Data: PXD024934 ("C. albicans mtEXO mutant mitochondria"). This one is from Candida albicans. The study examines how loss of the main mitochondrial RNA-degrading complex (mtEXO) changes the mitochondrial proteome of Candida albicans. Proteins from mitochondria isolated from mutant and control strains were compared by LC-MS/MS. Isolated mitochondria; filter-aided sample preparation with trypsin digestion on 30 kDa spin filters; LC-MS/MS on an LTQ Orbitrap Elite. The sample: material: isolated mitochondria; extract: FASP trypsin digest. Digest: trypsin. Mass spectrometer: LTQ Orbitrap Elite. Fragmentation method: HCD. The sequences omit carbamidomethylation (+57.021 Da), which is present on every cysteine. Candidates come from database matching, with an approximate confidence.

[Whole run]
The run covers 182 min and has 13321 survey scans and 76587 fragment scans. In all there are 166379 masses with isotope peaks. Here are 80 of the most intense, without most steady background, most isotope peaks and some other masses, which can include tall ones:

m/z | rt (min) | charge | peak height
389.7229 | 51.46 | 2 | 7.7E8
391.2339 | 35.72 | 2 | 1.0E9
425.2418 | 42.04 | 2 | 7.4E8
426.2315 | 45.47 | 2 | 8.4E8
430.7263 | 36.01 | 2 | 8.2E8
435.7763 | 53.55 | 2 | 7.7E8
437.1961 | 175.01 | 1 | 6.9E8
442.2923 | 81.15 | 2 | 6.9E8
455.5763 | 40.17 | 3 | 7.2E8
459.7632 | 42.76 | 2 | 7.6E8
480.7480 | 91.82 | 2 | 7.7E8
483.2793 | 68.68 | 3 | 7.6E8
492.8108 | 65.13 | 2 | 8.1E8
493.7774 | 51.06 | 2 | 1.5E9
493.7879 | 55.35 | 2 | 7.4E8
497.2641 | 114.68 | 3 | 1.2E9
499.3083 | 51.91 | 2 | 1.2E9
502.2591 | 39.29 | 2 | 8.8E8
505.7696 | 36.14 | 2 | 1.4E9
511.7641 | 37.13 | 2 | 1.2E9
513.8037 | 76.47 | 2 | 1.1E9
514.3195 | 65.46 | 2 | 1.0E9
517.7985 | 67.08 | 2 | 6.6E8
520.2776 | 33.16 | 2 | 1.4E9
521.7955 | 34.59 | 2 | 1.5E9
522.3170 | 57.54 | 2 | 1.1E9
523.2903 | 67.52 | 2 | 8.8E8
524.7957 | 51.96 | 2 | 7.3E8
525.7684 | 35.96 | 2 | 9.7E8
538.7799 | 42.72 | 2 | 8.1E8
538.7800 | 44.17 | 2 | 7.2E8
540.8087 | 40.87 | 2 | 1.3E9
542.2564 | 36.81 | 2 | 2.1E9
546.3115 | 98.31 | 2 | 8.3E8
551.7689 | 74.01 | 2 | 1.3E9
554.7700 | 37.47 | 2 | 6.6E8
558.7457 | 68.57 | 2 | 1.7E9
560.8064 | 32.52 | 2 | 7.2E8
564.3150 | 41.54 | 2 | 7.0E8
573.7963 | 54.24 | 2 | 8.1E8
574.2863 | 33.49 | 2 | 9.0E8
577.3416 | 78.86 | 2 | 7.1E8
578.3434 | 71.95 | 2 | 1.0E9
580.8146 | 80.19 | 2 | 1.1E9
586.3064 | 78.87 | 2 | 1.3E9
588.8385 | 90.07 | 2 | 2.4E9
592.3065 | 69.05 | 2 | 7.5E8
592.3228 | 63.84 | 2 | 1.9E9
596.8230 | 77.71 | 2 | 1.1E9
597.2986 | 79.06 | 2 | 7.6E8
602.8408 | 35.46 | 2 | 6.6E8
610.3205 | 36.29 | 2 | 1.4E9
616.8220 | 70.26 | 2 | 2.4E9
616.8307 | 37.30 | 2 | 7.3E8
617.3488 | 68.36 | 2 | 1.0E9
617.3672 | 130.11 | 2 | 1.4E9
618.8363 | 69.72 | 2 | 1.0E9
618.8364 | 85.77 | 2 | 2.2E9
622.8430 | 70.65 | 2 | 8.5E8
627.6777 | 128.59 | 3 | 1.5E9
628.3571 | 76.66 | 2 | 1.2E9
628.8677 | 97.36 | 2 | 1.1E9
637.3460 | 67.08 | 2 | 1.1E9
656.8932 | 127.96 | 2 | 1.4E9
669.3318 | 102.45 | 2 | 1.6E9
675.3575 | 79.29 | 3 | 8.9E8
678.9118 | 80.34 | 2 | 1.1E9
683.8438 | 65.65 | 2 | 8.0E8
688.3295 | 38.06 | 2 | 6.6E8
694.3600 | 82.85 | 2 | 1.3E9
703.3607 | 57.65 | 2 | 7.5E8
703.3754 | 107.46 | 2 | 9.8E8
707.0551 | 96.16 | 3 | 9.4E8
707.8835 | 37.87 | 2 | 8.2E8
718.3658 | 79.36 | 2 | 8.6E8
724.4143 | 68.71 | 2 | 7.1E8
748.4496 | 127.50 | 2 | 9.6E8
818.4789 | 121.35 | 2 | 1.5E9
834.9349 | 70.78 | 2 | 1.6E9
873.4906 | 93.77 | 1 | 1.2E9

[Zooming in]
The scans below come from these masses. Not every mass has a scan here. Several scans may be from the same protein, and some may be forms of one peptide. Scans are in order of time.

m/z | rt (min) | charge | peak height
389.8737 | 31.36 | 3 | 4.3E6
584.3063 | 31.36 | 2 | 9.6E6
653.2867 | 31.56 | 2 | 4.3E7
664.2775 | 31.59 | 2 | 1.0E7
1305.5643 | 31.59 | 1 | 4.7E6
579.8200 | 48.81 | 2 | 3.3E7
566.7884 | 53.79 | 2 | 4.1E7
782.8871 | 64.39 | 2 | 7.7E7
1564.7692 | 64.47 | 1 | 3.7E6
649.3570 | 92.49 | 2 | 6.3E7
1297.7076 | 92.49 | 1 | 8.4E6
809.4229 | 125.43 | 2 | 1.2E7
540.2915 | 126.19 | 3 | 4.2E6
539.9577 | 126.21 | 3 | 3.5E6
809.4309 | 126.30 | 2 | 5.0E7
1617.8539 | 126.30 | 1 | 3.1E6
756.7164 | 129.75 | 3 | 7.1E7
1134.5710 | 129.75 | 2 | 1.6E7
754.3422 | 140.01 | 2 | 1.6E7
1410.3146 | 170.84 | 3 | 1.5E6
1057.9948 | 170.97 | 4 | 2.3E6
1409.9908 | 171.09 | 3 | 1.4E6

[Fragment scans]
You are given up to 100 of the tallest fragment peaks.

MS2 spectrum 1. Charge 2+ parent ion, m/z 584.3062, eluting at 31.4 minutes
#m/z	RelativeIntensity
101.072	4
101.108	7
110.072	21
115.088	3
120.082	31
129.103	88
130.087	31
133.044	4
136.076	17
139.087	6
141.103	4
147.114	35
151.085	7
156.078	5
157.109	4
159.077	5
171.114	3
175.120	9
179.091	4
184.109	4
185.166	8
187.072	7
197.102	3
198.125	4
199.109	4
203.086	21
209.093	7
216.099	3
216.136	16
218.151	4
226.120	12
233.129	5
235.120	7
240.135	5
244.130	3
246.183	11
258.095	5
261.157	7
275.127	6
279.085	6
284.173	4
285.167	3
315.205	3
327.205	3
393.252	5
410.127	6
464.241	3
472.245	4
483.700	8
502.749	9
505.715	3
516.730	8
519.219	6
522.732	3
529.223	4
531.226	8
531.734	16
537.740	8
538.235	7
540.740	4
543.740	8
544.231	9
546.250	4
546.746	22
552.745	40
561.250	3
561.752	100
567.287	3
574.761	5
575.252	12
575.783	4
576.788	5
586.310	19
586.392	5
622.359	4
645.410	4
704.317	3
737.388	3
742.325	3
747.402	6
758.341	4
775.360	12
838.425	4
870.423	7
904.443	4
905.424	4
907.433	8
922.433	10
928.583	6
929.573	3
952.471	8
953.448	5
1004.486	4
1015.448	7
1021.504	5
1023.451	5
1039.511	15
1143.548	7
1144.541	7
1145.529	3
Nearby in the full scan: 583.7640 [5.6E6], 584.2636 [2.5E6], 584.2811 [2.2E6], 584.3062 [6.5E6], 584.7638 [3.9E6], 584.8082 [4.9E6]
Fragment annotation:
147.114	y1 +K
246.183	y2 +V
393.252	y3 +F
622.359	y6 +ASA
737.388	y7 +D
952.471	y9 +NT
1039.511	y10 +S
216.136	b2 +KS
546.250	b5 +NTD
704.317	b7 +AS
775.360	b8 +A
922.433	b9 +F
1021.504	b10 +V
129.103	y1-18
130.087	y1-17
198.125	b2-18
199.109	b2-17
529.223	b5-17
758.341	b8-17
101.108	a1
120.082	imm(F)
Best match: KSNTDASAFVK (very high)
Source protein: pH-responsive protein 2 (PHR2, O13318)

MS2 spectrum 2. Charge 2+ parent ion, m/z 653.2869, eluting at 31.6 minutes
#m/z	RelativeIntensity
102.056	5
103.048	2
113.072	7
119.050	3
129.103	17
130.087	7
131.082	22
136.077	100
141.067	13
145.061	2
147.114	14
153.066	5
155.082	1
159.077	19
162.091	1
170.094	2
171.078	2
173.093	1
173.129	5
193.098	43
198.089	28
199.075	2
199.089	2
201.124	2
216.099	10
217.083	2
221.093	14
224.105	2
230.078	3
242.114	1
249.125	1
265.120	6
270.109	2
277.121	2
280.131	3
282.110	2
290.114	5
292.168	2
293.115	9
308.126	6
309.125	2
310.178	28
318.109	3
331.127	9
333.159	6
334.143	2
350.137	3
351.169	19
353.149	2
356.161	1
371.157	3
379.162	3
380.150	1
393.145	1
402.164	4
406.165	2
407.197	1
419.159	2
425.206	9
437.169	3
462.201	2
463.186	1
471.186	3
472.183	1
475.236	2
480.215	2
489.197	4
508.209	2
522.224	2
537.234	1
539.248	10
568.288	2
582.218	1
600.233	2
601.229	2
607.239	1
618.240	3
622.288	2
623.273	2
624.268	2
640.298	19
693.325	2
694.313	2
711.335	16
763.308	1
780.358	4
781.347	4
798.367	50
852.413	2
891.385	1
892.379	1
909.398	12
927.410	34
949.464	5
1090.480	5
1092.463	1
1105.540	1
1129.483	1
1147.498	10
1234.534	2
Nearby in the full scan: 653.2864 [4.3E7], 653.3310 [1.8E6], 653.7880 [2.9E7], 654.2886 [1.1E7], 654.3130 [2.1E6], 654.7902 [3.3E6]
Fragment annotation:
147.114	y1 +K
310.178	y2 +Y
425.206	y3 +D
539.248	y4 +N
640.298	y5 +T
711.335	y6 +A
798.367	y7 +S
927.410	y8 +E
1090.480	y9 +Y
1147.498	y10 +G
1234.534	y11 +S
159.077	b2 +AS
216.099	b3 +G
379.162	b4 +Y
508.209	b5 +E
129.103	y1-18
130.087	y1-17
292.168	y2-18
407.197	y3-18
522.224	y4-17
622.288	y5-18
623.273	y5-17
693.325	y6-18
694.313	y6-17
780.358	y7-18
781.347	y7-17
909.398	y8-18
537.234	y9-17(2+)
1129.483	y10-18
141.067	b2-18
198.089	b3-18
131.082	a2
351.169	a4
480.215	a5
145.061	internal SG
155.082	internal AT-18
173.093	internal AT
193.098	internal GY-28
199.075	internal ES-18
217.083	internal ES
221.093	internal GY
230.078	internal ND
265.120	internal YE-28
290.114	internal SGY-18
293.115	internal YE
308.126	internal SGY
331.127	internal TND
350.137	internal GYE
380.150	internal YES
393.145	internal NDY
402.164	internal ATND
437.169	internal SGYE
102.056	imm(E)
136.077	imm(Y)
Best match: ASGYESATNDYK (very high)
Source protein: pH-responsive protein 2 (PHR2, O13318)

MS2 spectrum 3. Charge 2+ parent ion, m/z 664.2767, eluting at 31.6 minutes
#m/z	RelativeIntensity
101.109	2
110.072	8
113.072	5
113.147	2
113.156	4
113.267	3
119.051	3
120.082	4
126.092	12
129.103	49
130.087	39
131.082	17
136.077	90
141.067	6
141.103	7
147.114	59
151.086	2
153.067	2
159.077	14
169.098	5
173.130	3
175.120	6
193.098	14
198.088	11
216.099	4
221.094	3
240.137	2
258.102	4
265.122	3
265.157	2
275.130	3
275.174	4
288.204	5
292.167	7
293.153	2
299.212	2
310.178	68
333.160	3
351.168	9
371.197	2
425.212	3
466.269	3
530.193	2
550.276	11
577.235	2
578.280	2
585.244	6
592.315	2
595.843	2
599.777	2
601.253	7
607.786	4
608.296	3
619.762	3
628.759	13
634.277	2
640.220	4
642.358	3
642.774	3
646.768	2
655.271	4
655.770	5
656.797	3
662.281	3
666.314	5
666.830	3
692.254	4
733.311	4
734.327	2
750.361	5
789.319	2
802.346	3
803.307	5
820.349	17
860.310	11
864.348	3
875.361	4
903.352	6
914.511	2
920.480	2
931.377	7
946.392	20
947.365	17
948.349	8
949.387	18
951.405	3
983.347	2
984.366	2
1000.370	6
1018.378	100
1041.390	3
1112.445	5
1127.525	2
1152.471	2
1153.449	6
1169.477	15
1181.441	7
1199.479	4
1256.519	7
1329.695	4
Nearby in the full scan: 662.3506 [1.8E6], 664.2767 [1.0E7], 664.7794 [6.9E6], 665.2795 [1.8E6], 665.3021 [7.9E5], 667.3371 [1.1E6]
Relative to scan 2, this peptide measures about 21.98 Da heavier. Shared peaks include that scan's b2, b3, y1 and y2. Moved by the same mass: scan 2's y5 to 662.281, y6 to 733.311, y7 to 820.349, y8 to 949.387, y10 to 1169.477.
Fragment annotation:
147.114	y1 +K
310.178	y2 +Y
662.281	y5 +TND[Cation:Na]
733.311	y6 +A
820.349	y7 +S
949.387	y8 +E
1169.477	y10 +GY
585.244	y10(2+)
1256.519	y11 +S
628.759	y11(2+)
159.077	b2 +AS
216.099	b3 +G
1018.378	b10
1181.441	b11 +Y
129.103	y1-18
130.087	y1-17
292.167	y2-18
293.153	y2-17
931.377	y8-18
141.067	b2-18
198.088	b3-18
864.348	b9-17
1000.370	b10-18
131.082	a2
1153.449	a11
655.271	precursor-18(2+)
655.770	precursor-17(2+)
193.098	internal GY-28
221.094	internal GY
101.109	imm(K)
136.077	imm(Y)
Best match: ASGYESATNDYK, carrying a sodium ion in place of a proton (+21.982 Da) at an undetermined site (high)
Source protein: pH-responsive protein 2 (PHR2, O13318)

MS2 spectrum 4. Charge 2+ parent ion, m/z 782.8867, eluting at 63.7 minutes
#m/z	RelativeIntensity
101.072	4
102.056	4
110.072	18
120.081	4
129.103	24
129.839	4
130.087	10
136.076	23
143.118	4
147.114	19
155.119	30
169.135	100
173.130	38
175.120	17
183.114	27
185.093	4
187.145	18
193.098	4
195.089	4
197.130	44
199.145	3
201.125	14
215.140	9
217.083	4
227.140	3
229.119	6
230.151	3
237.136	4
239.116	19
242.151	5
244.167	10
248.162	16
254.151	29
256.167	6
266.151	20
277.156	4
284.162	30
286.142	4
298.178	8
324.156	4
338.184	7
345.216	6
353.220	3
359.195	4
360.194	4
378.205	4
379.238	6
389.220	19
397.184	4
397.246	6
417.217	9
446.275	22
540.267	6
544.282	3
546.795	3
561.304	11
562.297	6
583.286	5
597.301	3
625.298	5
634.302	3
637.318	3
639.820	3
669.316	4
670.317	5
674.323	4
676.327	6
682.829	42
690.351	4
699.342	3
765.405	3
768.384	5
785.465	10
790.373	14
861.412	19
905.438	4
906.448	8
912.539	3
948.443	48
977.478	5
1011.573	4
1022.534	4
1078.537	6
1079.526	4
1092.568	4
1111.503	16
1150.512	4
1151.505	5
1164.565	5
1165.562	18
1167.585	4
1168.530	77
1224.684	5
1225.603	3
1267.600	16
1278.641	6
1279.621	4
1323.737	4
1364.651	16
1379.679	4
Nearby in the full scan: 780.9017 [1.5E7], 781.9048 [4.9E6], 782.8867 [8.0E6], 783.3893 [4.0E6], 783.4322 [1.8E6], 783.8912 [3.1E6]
Fragment annotation:
175.120	y1 +R
446.275	y4 +SAI
561.304	y5 +D
676.327	y6 +D
790.373	y7 +N
861.412	y8 +A
948.443	y9 +S
1111.503	y10 +Y
1168.530	y11 +G
1267.600	y12 +V
634.302	y12(2+)
1364.651	y13 +P
682.829	y13(2+)
201.125	b2 +SI
298.178	b3 +P
397.246	b4 +V
1150.512	y11-18
1151.505	y11-17
625.298	y12-18(2+)
674.323	y13-17(2+)
183.114	b2-18
379.238	b4-18
173.130	a2
254.151	internal PVG
417.217	internal PVGY
136.076	imm(Y)
Best match: SIPVGYSANDDSAIR (very high)
Source protein: pH-responsive protein 2 (PHR2, O13318)

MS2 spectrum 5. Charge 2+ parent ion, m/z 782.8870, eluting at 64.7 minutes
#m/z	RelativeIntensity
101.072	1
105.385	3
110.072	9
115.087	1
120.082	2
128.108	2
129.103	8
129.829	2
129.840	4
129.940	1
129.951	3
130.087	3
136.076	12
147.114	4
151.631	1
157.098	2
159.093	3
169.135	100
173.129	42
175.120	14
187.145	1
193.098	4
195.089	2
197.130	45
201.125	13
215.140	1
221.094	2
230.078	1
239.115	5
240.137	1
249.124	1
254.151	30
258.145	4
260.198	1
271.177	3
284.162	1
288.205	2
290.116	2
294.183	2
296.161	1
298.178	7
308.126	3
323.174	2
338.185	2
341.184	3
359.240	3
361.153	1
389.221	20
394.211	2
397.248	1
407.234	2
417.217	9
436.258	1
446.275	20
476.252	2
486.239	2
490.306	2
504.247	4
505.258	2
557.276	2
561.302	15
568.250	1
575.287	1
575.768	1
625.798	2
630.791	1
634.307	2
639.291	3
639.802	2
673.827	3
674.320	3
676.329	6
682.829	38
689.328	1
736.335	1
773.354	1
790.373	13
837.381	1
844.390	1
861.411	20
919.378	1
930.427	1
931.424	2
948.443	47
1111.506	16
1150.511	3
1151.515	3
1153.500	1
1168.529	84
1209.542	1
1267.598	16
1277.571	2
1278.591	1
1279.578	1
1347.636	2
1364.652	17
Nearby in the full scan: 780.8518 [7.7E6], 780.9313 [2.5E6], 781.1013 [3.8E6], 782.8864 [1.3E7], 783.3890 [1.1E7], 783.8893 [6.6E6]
The same precursor as scan 4. Recurring here: scan 4's y8, y9, y10, y11, y12, y12(2+), y13 and y13(2+).
Fragment annotation:
175.120	y1 +R
288.205	y2 +I
359.240	y3 +A
446.275	y4 +S
561.302	y5 +D
676.329	y6 +D
790.373	y7 +N
861.411	y8 +A
948.443	y9 +S
1111.506	y10 +Y
1168.529	y11 +G
1267.598	y12 +V
634.307	y12(2+)
1364.652	y13 +P
682.829	y13(2+)
201.125	b2 +SI
298.178	b3 +P
397.248	b4 +V
1277.571	b13
271.177	y2-17
773.354	y7-17
844.390	y8-17
930.427	y9-18
931.424	y9-17
1150.511	y11-18
575.768	y11-18(2+)
1347.636	y13-17
673.827	y13-18(2+)
674.320	y13-17(2+)
436.258	b5-18
173.129	a2
129.103	internal VG-28
157.098	internal VG
169.135	internal PV-28
193.098	internal GY-28
197.130	internal PV
221.094	internal GY
230.078	internal ND
254.151	internal PVG
290.116	internal GYS-18
308.126	internal GYS
417.217	internal PVGY
504.247	internal PVGYS
575.287	internal PVGYSA
136.076	imm(Y)
1151.515	y11-18 13C
Best match: SIPVGYSANDDSAIR (very high)
Source protein: pH-responsive protein 2 (PHR2, O13318)

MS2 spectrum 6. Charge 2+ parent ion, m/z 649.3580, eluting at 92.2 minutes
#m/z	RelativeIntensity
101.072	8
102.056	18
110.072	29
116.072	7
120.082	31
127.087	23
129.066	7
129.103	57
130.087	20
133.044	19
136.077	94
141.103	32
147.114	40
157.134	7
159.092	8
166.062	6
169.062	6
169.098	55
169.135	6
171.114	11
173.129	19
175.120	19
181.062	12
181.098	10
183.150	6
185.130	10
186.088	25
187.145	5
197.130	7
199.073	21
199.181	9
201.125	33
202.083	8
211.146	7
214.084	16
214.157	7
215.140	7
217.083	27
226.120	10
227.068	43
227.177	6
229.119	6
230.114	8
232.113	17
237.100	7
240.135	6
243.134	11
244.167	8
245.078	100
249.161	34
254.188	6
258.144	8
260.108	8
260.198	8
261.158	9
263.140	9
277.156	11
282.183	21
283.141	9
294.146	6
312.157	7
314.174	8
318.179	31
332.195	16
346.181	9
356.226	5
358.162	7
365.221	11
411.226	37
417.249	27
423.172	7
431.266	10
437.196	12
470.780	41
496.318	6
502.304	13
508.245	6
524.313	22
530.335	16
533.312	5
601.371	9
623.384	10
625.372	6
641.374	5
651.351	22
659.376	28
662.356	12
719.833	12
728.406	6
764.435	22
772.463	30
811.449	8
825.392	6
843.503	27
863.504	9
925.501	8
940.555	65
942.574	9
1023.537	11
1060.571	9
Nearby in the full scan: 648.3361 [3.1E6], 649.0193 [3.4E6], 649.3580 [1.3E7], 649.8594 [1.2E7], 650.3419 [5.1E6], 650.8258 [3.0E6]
Fragment annotation:
147.114	y1 +K
261.158	y2 +N
318.179	y3 +G
417.249	y4 +V
530.335	y5 +I
659.376	y6 +E
772.463	y7 +I
843.503	y8 +A
940.555	y9 +P
470.780	y9(2+)
245.078	b2 +ED
358.162	b3 +L
129.103	y1-18
130.087	y1-17
641.374	y6-18
227.068	b2-18
508.245	b5-18
102.056	a1
217.083	a2
282.183	internal LPA
314.174	internal AIE
411.226	internal PAIE
524.313	internal PAIEI
623.384	internal PAIEIV
Best match: EDLPAIEIVGNK (very high)
Source protein: pH-responsive protein 2 (PHR2, O13318)

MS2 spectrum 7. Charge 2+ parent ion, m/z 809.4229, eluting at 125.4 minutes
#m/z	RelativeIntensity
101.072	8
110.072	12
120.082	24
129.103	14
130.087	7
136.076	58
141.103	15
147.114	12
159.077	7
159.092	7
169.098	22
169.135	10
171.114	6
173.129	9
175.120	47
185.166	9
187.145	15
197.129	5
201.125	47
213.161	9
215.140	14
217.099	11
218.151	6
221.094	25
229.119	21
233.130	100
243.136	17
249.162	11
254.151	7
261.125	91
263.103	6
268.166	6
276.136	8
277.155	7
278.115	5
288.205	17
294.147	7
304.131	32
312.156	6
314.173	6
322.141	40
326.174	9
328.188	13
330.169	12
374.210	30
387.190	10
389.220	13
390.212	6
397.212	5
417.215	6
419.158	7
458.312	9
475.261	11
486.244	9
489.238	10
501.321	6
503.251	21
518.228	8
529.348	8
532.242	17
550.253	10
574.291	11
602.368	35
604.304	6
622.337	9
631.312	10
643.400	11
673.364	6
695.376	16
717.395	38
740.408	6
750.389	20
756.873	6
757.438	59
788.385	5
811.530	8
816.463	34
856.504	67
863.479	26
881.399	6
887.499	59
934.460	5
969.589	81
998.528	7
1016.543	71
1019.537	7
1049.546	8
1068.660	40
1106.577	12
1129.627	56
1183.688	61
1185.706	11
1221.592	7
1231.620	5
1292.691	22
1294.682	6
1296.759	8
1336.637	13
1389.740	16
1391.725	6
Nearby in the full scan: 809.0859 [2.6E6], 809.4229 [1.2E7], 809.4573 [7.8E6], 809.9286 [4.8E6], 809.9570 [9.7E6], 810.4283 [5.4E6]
Fragment annotation:
175.120	y1 +R
288.205	y2 +I
501.321	y4 +NV
602.368	y5 +T
717.395	y6 +D
816.463	y7 +V
887.499	y8 +A
1016.543	y9 +E
1129.627	y10 +L
1292.691	y11 +Y
1389.740	y12 +P
695.376	y12(2+)
229.119	b2 +DI
326.174	b3 +P
489.238	b4 +Y
998.528	y9-18
201.125	a2
314.173	internal LEA
374.210	internal IPY
387.190	internal AVDT
503.251	internal PYLE
574.291	internal PYLEA
673.364	internal PYLEAV
136.076	imm(Y)
Best match: DIPYLEAVDTNVIR (high)
Source protein: pH-responsive protein 2 (PHR2, O13318)

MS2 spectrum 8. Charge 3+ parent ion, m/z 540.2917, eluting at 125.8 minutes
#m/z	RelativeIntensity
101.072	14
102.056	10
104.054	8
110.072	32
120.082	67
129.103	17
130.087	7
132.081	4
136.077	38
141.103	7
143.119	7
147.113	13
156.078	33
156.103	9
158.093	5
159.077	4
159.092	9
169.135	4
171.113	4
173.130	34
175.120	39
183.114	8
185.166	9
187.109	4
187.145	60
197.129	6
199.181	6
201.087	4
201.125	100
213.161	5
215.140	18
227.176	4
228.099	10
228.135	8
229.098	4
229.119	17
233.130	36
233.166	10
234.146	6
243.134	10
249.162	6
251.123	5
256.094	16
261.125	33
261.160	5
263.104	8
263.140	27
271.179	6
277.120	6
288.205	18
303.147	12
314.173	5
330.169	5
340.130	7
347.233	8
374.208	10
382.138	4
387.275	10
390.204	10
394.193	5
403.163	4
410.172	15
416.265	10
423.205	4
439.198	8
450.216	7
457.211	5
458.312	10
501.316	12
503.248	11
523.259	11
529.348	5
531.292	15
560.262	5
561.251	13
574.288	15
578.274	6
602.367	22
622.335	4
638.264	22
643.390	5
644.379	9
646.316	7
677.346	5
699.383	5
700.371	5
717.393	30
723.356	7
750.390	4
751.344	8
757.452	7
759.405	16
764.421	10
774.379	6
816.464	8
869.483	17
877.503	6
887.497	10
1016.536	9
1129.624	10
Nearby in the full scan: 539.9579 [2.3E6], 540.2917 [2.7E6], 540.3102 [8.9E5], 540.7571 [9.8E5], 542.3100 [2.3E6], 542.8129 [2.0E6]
Fragment annotation:
175.120	y1 +R
288.205	y2 +I
387.275	y3 +V
501.316	y4 +N
602.367	y5 +T
717.393	y6 +D
816.464	y7 +V
887.497	y8 +A
1016.536	y9 +E
1129.624	y10 +L
229.119	b2 +DI
158.093	y1-17
271.179	y2-17
699.383	y6-18
700.371	y6-17
869.483	y8-18
201.125	a2
314.173	internal LEA
374.208	internal IPY
574.288	internal PYLEA
102.056	imm(E)
136.077	imm(Y)
Best match: DIPYLEAVDTNVIR selected as M+1 (very high)
Source protein: pH-responsive protein 2 (PHR2, O13318)

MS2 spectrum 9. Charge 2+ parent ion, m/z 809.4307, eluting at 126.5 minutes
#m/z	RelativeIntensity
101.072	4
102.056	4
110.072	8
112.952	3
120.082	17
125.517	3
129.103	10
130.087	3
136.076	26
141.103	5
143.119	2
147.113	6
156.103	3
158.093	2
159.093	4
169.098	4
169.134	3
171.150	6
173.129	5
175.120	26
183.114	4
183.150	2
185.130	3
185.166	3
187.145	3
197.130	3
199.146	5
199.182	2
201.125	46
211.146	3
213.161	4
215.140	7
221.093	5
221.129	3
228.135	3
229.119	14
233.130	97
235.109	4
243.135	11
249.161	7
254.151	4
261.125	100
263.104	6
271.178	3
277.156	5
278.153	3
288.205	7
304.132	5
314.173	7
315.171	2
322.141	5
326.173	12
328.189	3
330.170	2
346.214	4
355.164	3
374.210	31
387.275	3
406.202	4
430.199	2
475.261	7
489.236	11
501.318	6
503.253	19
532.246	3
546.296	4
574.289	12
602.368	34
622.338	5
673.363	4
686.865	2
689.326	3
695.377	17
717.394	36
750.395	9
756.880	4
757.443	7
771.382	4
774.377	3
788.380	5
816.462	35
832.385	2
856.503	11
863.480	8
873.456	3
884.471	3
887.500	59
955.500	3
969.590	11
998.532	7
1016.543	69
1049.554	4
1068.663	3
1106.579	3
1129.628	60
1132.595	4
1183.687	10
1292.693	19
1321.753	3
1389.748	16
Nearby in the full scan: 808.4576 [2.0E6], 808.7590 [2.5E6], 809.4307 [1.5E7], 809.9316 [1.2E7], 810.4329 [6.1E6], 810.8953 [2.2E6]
Same precursor as scan 7. The peaks in common include that scan's y6, y7, y8, y9, y10, y11, y12 and y12(2+).
Fragment annotation:
175.120	y1 +R
288.205	y2 +I
387.275	y3 +V
501.318	y4 +N
602.368	y5 +T
717.394	y6 +D
816.462	y7 +V
887.500	y8 +A
1016.543	y9 +E
1129.628	y10 +L
1292.693	y11 +Y
1389.748	y12 +P
695.377	y12(2+)
229.119	b2 +DI
326.173	b3 +P
489.236	b4 +Y
158.093	y1-17
271.178	y2-17
998.532	y9-18
686.865	y12-17(2+)
201.125	a2
183.150	internal IP-28
185.166	internal VI-28
211.146	internal IP
213.161	internal VI
215.140	internal LE-28
233.130	internal PY-28
243.135	internal LE
249.161	internal YL-28
261.125	internal PY
277.156	internal YL
314.173	internal LEA
374.210	internal IPY
406.202	internal YLE
430.199	internal VDTN
503.253	internal PYLE
574.289	internal PYLEA
673.363	internal PYLEAV
102.056	imm(E)
136.076	imm(Y)
Best match: DIPYLEAVDTNVIR (very high)
Source protein: pH-responsive protein 2 (PHR2, O13318)
Probable co-eluting peptide: YGTIDVLVNNAGILR (2+, m/z 809.46): b2 221.093, b3 322.141, y8 856.503, y9 969.590, y10 1068.663, y11 1183.687

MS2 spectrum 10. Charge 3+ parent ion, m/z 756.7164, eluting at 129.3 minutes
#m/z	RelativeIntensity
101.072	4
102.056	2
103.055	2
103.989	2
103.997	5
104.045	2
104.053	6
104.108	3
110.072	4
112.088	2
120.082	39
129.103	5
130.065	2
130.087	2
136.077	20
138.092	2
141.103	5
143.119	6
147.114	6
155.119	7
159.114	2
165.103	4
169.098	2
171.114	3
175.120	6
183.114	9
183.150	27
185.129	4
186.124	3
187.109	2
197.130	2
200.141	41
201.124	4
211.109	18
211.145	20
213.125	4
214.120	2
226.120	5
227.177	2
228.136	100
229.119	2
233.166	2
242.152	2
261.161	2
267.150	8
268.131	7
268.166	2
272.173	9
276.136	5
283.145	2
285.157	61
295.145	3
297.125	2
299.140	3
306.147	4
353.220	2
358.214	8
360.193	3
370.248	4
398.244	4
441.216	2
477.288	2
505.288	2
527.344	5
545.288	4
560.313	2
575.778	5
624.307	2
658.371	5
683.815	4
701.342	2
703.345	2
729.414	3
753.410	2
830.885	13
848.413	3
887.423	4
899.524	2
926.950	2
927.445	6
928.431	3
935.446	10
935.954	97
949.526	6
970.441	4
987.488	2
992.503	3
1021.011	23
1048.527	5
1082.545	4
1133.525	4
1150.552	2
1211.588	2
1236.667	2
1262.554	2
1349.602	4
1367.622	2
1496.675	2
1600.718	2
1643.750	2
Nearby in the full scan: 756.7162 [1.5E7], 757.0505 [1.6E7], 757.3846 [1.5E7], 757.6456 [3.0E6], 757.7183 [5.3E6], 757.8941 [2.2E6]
Fragment annotation:
175.120	y1 +R
272.173	y2 +P
527.344	y4 +VR
987.488	y8
1150.552	y9 +Y
575.778	y9(2+)
683.815	y11(2+) +SE
830.885	y13(2+) +FF
887.423	y14(2+) +I
935.954	y15(2+) +P
992.503	y16(2+) +I
1021.011	y17(2+) +G
228.136	b2 +NL
285.157	b3 +G
398.244	b4 +I
753.410	y6-17
1133.525	y9-17
1262.554	y10-17
1349.602	y11-17
1496.675	y12-17
1643.750	y13-17
926.950	y15-18(2+)
927.445	y15-17(2+)
211.109	b2-17
267.150	b3-18
268.131	b3-17
477.288	b5-18
200.141	a2
370.248	a4
143.119	internal LG-28
171.114	internal LG
183.150	internal IP-28
201.124	internal EV-28
211.145	internal IP
229.119	internal EV
233.166	internal IF-28
261.161	internal IF
268.166	internal GIP
295.145	internal FF
358.214	internal PIF
505.288	internal PIFF
102.056	imm(E)
112.088	imm(R-17)
120.082	imm(F)
136.077	imm(Y)
Best match: NLGIPIFFSEYGCNEVRPR (very high)
Source protein: pH-responsive protein 2 (PHR2, O13318)

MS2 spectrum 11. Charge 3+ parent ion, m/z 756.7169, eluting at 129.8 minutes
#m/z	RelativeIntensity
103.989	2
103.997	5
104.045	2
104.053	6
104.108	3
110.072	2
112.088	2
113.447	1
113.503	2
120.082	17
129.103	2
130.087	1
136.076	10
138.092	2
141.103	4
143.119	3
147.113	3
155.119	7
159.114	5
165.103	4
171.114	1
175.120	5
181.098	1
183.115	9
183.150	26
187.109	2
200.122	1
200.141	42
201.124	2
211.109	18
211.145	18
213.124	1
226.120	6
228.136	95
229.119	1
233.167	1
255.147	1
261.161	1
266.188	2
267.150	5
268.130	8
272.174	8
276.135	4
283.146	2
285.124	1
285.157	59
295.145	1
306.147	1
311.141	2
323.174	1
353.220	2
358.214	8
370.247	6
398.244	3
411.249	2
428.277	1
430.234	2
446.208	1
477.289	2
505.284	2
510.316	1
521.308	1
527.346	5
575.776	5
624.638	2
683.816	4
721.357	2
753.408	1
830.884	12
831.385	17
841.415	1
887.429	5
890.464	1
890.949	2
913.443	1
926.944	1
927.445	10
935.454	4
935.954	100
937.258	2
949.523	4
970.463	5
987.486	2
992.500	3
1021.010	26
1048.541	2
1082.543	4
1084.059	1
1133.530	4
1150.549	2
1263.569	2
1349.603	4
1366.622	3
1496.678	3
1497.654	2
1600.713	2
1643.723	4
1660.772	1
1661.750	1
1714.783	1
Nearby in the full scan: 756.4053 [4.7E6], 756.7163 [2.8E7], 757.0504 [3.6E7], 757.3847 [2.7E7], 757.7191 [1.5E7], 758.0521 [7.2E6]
Same precursor as scan 10. The peaks in common include that scan's y9, y9(2+), y11(2+), y13(2+), y14(2+), y15(2+), y16(2+) and y17(2+).
Fragment annotation:
175.120	y1 +R
272.174	y2 +P
428.277	y3 +R
527.346	y4 +V
987.486	y8
1150.549	y9 +Y
575.776	y9(2+)
1366.622	y11 +SE
683.816	y11(2+)
1660.772	y13 +FF
830.884	y13(2+)
887.429	y14(2+) +I
935.954	y15(2+) +P
992.500	y16(2+) +I
1021.010	y17(2+) +G
228.136	b2 +NL
285.157	b3 +G
398.244	b4 +I
255.147	y2-17
411.249	y3-17
510.316	y4-17
753.408	y6-17
913.443	y7-17
970.463	y8-17
1133.530	y9-17
1349.603	y11-17
1496.678	y12-17
926.944	y15-18(2+)
927.445	y15-17(2+)
211.109	b2-17
267.150	b3-18
268.130	b3-17
477.289	b5-18
200.141	a2
370.247	a4
143.119	internal LG-28
171.114	internal LG
183.150	internal IP-28
201.124	internal EV-28
211.145	internal IP
229.119	internal EV
233.167	internal IF-28
261.161	internal IF
295.145	internal FF
358.214	internal PIF
505.284	internal PIFF
721.357	internal PIFFSE
112.088	imm(R-17)
120.082	imm(F)
136.076	imm(Y)
831.385	y13(2+) 13C
Best match: NLGIPIFFSEYGCNEVRPR (very high)
Source protein: pH-responsive protein 2 (PHR2, O13318)

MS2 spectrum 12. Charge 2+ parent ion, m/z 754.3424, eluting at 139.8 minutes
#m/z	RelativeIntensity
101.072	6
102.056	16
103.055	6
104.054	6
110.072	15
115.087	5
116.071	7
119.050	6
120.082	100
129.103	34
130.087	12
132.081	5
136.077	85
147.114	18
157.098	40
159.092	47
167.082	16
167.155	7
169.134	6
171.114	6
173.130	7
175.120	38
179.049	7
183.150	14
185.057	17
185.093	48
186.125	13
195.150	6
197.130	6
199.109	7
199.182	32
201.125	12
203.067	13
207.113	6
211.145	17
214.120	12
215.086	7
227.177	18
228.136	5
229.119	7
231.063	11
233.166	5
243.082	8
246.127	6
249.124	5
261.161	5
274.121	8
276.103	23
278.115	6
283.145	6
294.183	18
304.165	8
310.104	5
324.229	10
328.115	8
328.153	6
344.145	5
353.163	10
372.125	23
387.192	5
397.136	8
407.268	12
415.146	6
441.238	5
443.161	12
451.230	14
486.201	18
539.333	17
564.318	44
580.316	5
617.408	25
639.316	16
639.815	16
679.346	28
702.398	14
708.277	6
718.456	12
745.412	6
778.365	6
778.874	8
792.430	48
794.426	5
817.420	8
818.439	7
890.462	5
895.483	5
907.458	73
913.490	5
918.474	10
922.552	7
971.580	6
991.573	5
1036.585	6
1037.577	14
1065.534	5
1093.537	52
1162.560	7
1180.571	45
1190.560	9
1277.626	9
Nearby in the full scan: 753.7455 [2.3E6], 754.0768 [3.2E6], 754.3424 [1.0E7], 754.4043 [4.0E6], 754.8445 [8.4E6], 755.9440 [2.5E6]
Fragment annotation:
175.120	y1 +R
304.165	y2 +E
451.230	y3 +F
564.318	y4 +L
679.346	y5 +D
792.430	y6 +L
907.458	y7 +D
1093.537	y8 +W
1180.571	y9 +S
1277.626	y10 +P
639.316	y10(2+)
231.063	b2 +DD
328.115	b3 +P
415.146	b4 +S
1162.560	y9-18
310.104	b3-18
397.136	b4-18
203.067	a2
344.145	internal DLD
486.201	internal DPSW
102.056	imm(E)
120.082	imm(F)
159.092	imm(W)
639.815	y10(2+) 13C
Best match: DDPSWDLDLFER (very high)
Source protein: pH-responsive protein 2 (PHR2, O13318)

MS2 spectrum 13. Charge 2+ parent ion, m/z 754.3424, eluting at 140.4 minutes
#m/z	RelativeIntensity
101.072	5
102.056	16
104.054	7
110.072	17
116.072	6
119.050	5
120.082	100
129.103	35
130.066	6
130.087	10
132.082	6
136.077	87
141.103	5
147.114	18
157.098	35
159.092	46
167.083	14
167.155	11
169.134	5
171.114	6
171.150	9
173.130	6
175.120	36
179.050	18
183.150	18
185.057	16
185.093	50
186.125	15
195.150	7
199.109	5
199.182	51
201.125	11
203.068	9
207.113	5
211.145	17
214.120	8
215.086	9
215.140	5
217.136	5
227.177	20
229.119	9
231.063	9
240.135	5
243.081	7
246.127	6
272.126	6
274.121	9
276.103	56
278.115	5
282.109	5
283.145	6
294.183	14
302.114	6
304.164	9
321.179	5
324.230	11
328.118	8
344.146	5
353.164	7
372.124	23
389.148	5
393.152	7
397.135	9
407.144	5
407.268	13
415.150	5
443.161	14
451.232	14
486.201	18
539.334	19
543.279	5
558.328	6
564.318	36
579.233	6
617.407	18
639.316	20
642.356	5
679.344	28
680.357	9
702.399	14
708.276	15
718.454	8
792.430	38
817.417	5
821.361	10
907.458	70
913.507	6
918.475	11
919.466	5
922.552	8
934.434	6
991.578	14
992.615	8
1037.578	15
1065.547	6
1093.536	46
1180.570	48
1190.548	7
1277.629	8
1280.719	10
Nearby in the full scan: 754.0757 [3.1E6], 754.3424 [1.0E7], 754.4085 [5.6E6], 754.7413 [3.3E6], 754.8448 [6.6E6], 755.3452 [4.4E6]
Same precursor as scan 12. Recurring here: that scan's y4, y5, y6, y7, y8, y9, y10 and y10(2+).
Fragment annotation:
175.120	y1 +R
304.164	y2 +E
451.232	y3 +F
564.318	y4 +L
679.344	y5 +D
792.430	y6 +L
907.458	y7 +D
1093.536	y8 +W
1180.570	y9 +S
1277.629	y10 +P
639.316	y10(2+)
231.063	b2 +DD
328.118	b3 +P
415.150	b4 +S
397.135	b4-18
203.068	a2
344.146	internal DLD
389.148	internal SWD
486.201	internal DPSW
102.056	imm(E)
120.082	imm(F)
159.092	imm(W)
Best match: DDPSWDLDLFER (very high)
Source protein: pH-responsive protein 2 (PHR2, O13318)

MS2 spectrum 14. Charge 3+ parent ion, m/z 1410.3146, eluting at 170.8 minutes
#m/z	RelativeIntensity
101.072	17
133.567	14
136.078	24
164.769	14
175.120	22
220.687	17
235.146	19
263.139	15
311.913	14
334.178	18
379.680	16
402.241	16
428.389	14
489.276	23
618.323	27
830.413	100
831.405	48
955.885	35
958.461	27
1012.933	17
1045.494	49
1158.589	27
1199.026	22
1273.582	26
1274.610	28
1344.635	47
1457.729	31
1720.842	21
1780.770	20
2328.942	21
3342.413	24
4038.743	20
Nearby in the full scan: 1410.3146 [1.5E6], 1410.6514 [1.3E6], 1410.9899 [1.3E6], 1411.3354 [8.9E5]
Fragment annotation:
175.120	y1 +R
402.241	y3 +IN
489.276	y4 +S
618.323	y5 +E
830.413	y7 +PD
958.461	y8 +Q
1045.494	y9 +S
1158.589	y10 +L
1273.582	y11 +D
1344.635	y12 +A
1457.729	y13 +I
263.139	b2 +VY
334.178	b3 +A
955.885	b16(2+)
235.146	a2
101.072	imm(Q)
136.078	imm(Y)
Best match: VYALDTSQDHTECMQMLQ[Deamidated]DAGIYVIADLSQPDESINR selected as M+1 (very low) or VYALDTSQDHTECMQMLQDAGIYVIADLSQPDESINR selected as M+2 (very low) or VYALDTSQDHTECMQ[Deamidated]MLQDAGIYVIADLSQPDESINR selected as M+1 (very low) or VYALDTSQ[Deamidated]DHTECMQMLQDAGIYVIADLSQPDESINR selected as M+1 (very low)
The extra dalton could be deamidation or an isotope peak.
Source protein: pH-responsive protein 2 (PHR2, O13318)

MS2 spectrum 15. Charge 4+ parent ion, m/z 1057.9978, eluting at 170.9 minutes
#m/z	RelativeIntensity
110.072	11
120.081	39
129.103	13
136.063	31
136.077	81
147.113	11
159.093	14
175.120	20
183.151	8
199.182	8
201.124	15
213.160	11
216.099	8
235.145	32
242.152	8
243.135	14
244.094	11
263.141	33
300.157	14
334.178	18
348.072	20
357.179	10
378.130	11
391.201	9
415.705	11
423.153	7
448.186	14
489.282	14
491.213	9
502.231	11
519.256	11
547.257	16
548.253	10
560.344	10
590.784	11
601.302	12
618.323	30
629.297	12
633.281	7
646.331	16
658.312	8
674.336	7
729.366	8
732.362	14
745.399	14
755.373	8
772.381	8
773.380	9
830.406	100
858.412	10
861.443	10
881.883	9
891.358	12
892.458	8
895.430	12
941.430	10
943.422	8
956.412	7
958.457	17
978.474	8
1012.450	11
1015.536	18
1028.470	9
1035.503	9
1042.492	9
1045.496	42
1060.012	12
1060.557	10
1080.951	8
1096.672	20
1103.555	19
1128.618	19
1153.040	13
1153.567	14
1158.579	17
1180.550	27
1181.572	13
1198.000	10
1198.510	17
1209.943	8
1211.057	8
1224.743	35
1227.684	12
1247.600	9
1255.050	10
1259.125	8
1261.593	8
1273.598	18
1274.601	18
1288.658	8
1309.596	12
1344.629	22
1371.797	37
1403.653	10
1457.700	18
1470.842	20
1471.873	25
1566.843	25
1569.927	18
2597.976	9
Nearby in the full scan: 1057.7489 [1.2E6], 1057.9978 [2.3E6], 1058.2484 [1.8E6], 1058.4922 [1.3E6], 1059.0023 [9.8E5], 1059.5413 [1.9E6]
Fragment annotation:
175.120	y1 +R
489.282	y4 +SIN
618.323	y5 +E
830.406	y7 +PD
415.705	y7(2+)
958.457	y8 +Q
1045.496	y9 +S
1158.579	y10 +L
1273.598	y11 +D
1344.629	y12 +A
1457.700	y13 +I
729.366	y13(2+)
1288.658	y23(2+)
263.141	b2 +VY
334.178	b3 +A
1012.450	b17(2+)
1198.000	b21(2+)
601.302	y5-17
941.430	y8-17
1028.470	y9-17
732.362	b7-18
235.145	a2
242.152	internal AGI
244.094	internal DAG
300.157	internal ALD
357.179	internal LQD
110.072	imm(H)
136.077	imm(Y)
1198.510	b21(2+) 13C
1274.601	y11 13C
Best match: VYALDTSQDHTECMQMLQDAGIYVIADLSQPDESINR selected as M+2 (high)
Source protein: pH-responsive protein 2 (PHR2, O13318)

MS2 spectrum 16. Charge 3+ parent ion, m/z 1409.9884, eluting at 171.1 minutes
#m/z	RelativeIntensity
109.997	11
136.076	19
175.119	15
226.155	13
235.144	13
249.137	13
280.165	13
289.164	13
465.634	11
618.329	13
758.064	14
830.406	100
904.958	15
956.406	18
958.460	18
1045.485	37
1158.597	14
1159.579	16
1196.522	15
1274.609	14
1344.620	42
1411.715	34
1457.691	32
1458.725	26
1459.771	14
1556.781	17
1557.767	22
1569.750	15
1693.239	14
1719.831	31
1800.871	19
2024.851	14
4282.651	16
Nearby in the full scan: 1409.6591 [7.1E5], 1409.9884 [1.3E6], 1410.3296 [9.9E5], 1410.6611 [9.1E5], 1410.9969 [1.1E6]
Fragment annotation:
175.119	y1 +R
289.164	y2 +N
618.329	y5 +ESI
830.406	y7 +PD
958.460	y8 +Q
1045.485	y9 +S
1158.597	y10 +L
1344.620	y12 +AD
1556.781	y14 +VI
1719.831	y15 +Y
235.144	a2
136.076	imm(Y)
Best match: VYALDTSQDHTECMQMLQDAGIYVIADLSQPDESINR selected as M+1 (moderate) or VYALDTSQDHTECMQ[Deamidated]MLQDAGIYVIADLSQPDESINR (very low)
The extra dalton could be deamidation or an isotope peak.
Source protein: pH-responsive protein 2 (PHR2, O13318), if the peptide is right

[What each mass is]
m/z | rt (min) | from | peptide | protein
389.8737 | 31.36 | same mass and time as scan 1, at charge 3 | KSNTDASAFVK | PHR2
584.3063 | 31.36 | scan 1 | KSNTDASAFVK | PHR2
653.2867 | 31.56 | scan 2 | ASGYESATNDYK | PHR2
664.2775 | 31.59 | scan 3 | ASGYESATNDYK plus a sodium ion in place of a proton (+21.982 Da), site not determined | PHR2
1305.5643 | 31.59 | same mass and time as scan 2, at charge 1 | ASGYESATNDYK | PHR2
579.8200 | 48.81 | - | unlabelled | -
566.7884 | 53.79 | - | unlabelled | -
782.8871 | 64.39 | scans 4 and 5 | SIPVGYSANDDSAIR | PHR2
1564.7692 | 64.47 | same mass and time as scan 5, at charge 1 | SIPVGYSANDDSAIR | PHR2
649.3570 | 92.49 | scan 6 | EDLPAIEIVGNK | PHR2
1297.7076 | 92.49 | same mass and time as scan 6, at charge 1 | EDLPAIEIVGNK | PHR2
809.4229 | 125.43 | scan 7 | DIPYLEAVDTNVIR | PHR2
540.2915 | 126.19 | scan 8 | DIPYLEAVDTNVIR selected as M+1 | PHR2
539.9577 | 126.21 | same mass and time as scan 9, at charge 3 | DIPYLEAVDTNVIR | PHR2
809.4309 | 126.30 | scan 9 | DIPYLEAVDTNVIR | PHR2
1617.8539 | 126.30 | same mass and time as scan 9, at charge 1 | DIPYLEAVDTNVIR | PHR2
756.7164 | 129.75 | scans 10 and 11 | NLGIPIFFSEYGCNEVRPR | PHR2
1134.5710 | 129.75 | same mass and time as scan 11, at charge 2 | NLGIPIFFSEYGCNEVRPR | PHR2
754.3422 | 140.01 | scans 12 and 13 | DDPSWDLDLFER | PHR2
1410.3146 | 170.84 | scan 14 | VYALDTSQDHTECMQMLQ[Deamidated]DAGIYVIADLSQPDESINR selected as M+1 (uncertain) | PHR2
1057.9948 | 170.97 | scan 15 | VYALDTSQDHTECMQMLQDAGIYVIADLSQPDESINR selected as M+2 | PHR2
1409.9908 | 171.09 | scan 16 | VYALDTSQDHTECMQMLQDAGIYVIADLSQPDESINR selected as M+1 (uncertain) | PHR2, if the peptide is right

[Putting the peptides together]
- Scans 1, 2, 3, 4, 5, 6, 7, 8, 9, 10, 11, 12, 13, 14 and 15: 8 peptides of pH-responsive protein 2 (PHR2, O13318). These scans cover residues 23-34, 75-137, 164-174, 191-205 and 239-269 of its 544 residues. Scan 16 may belong here too.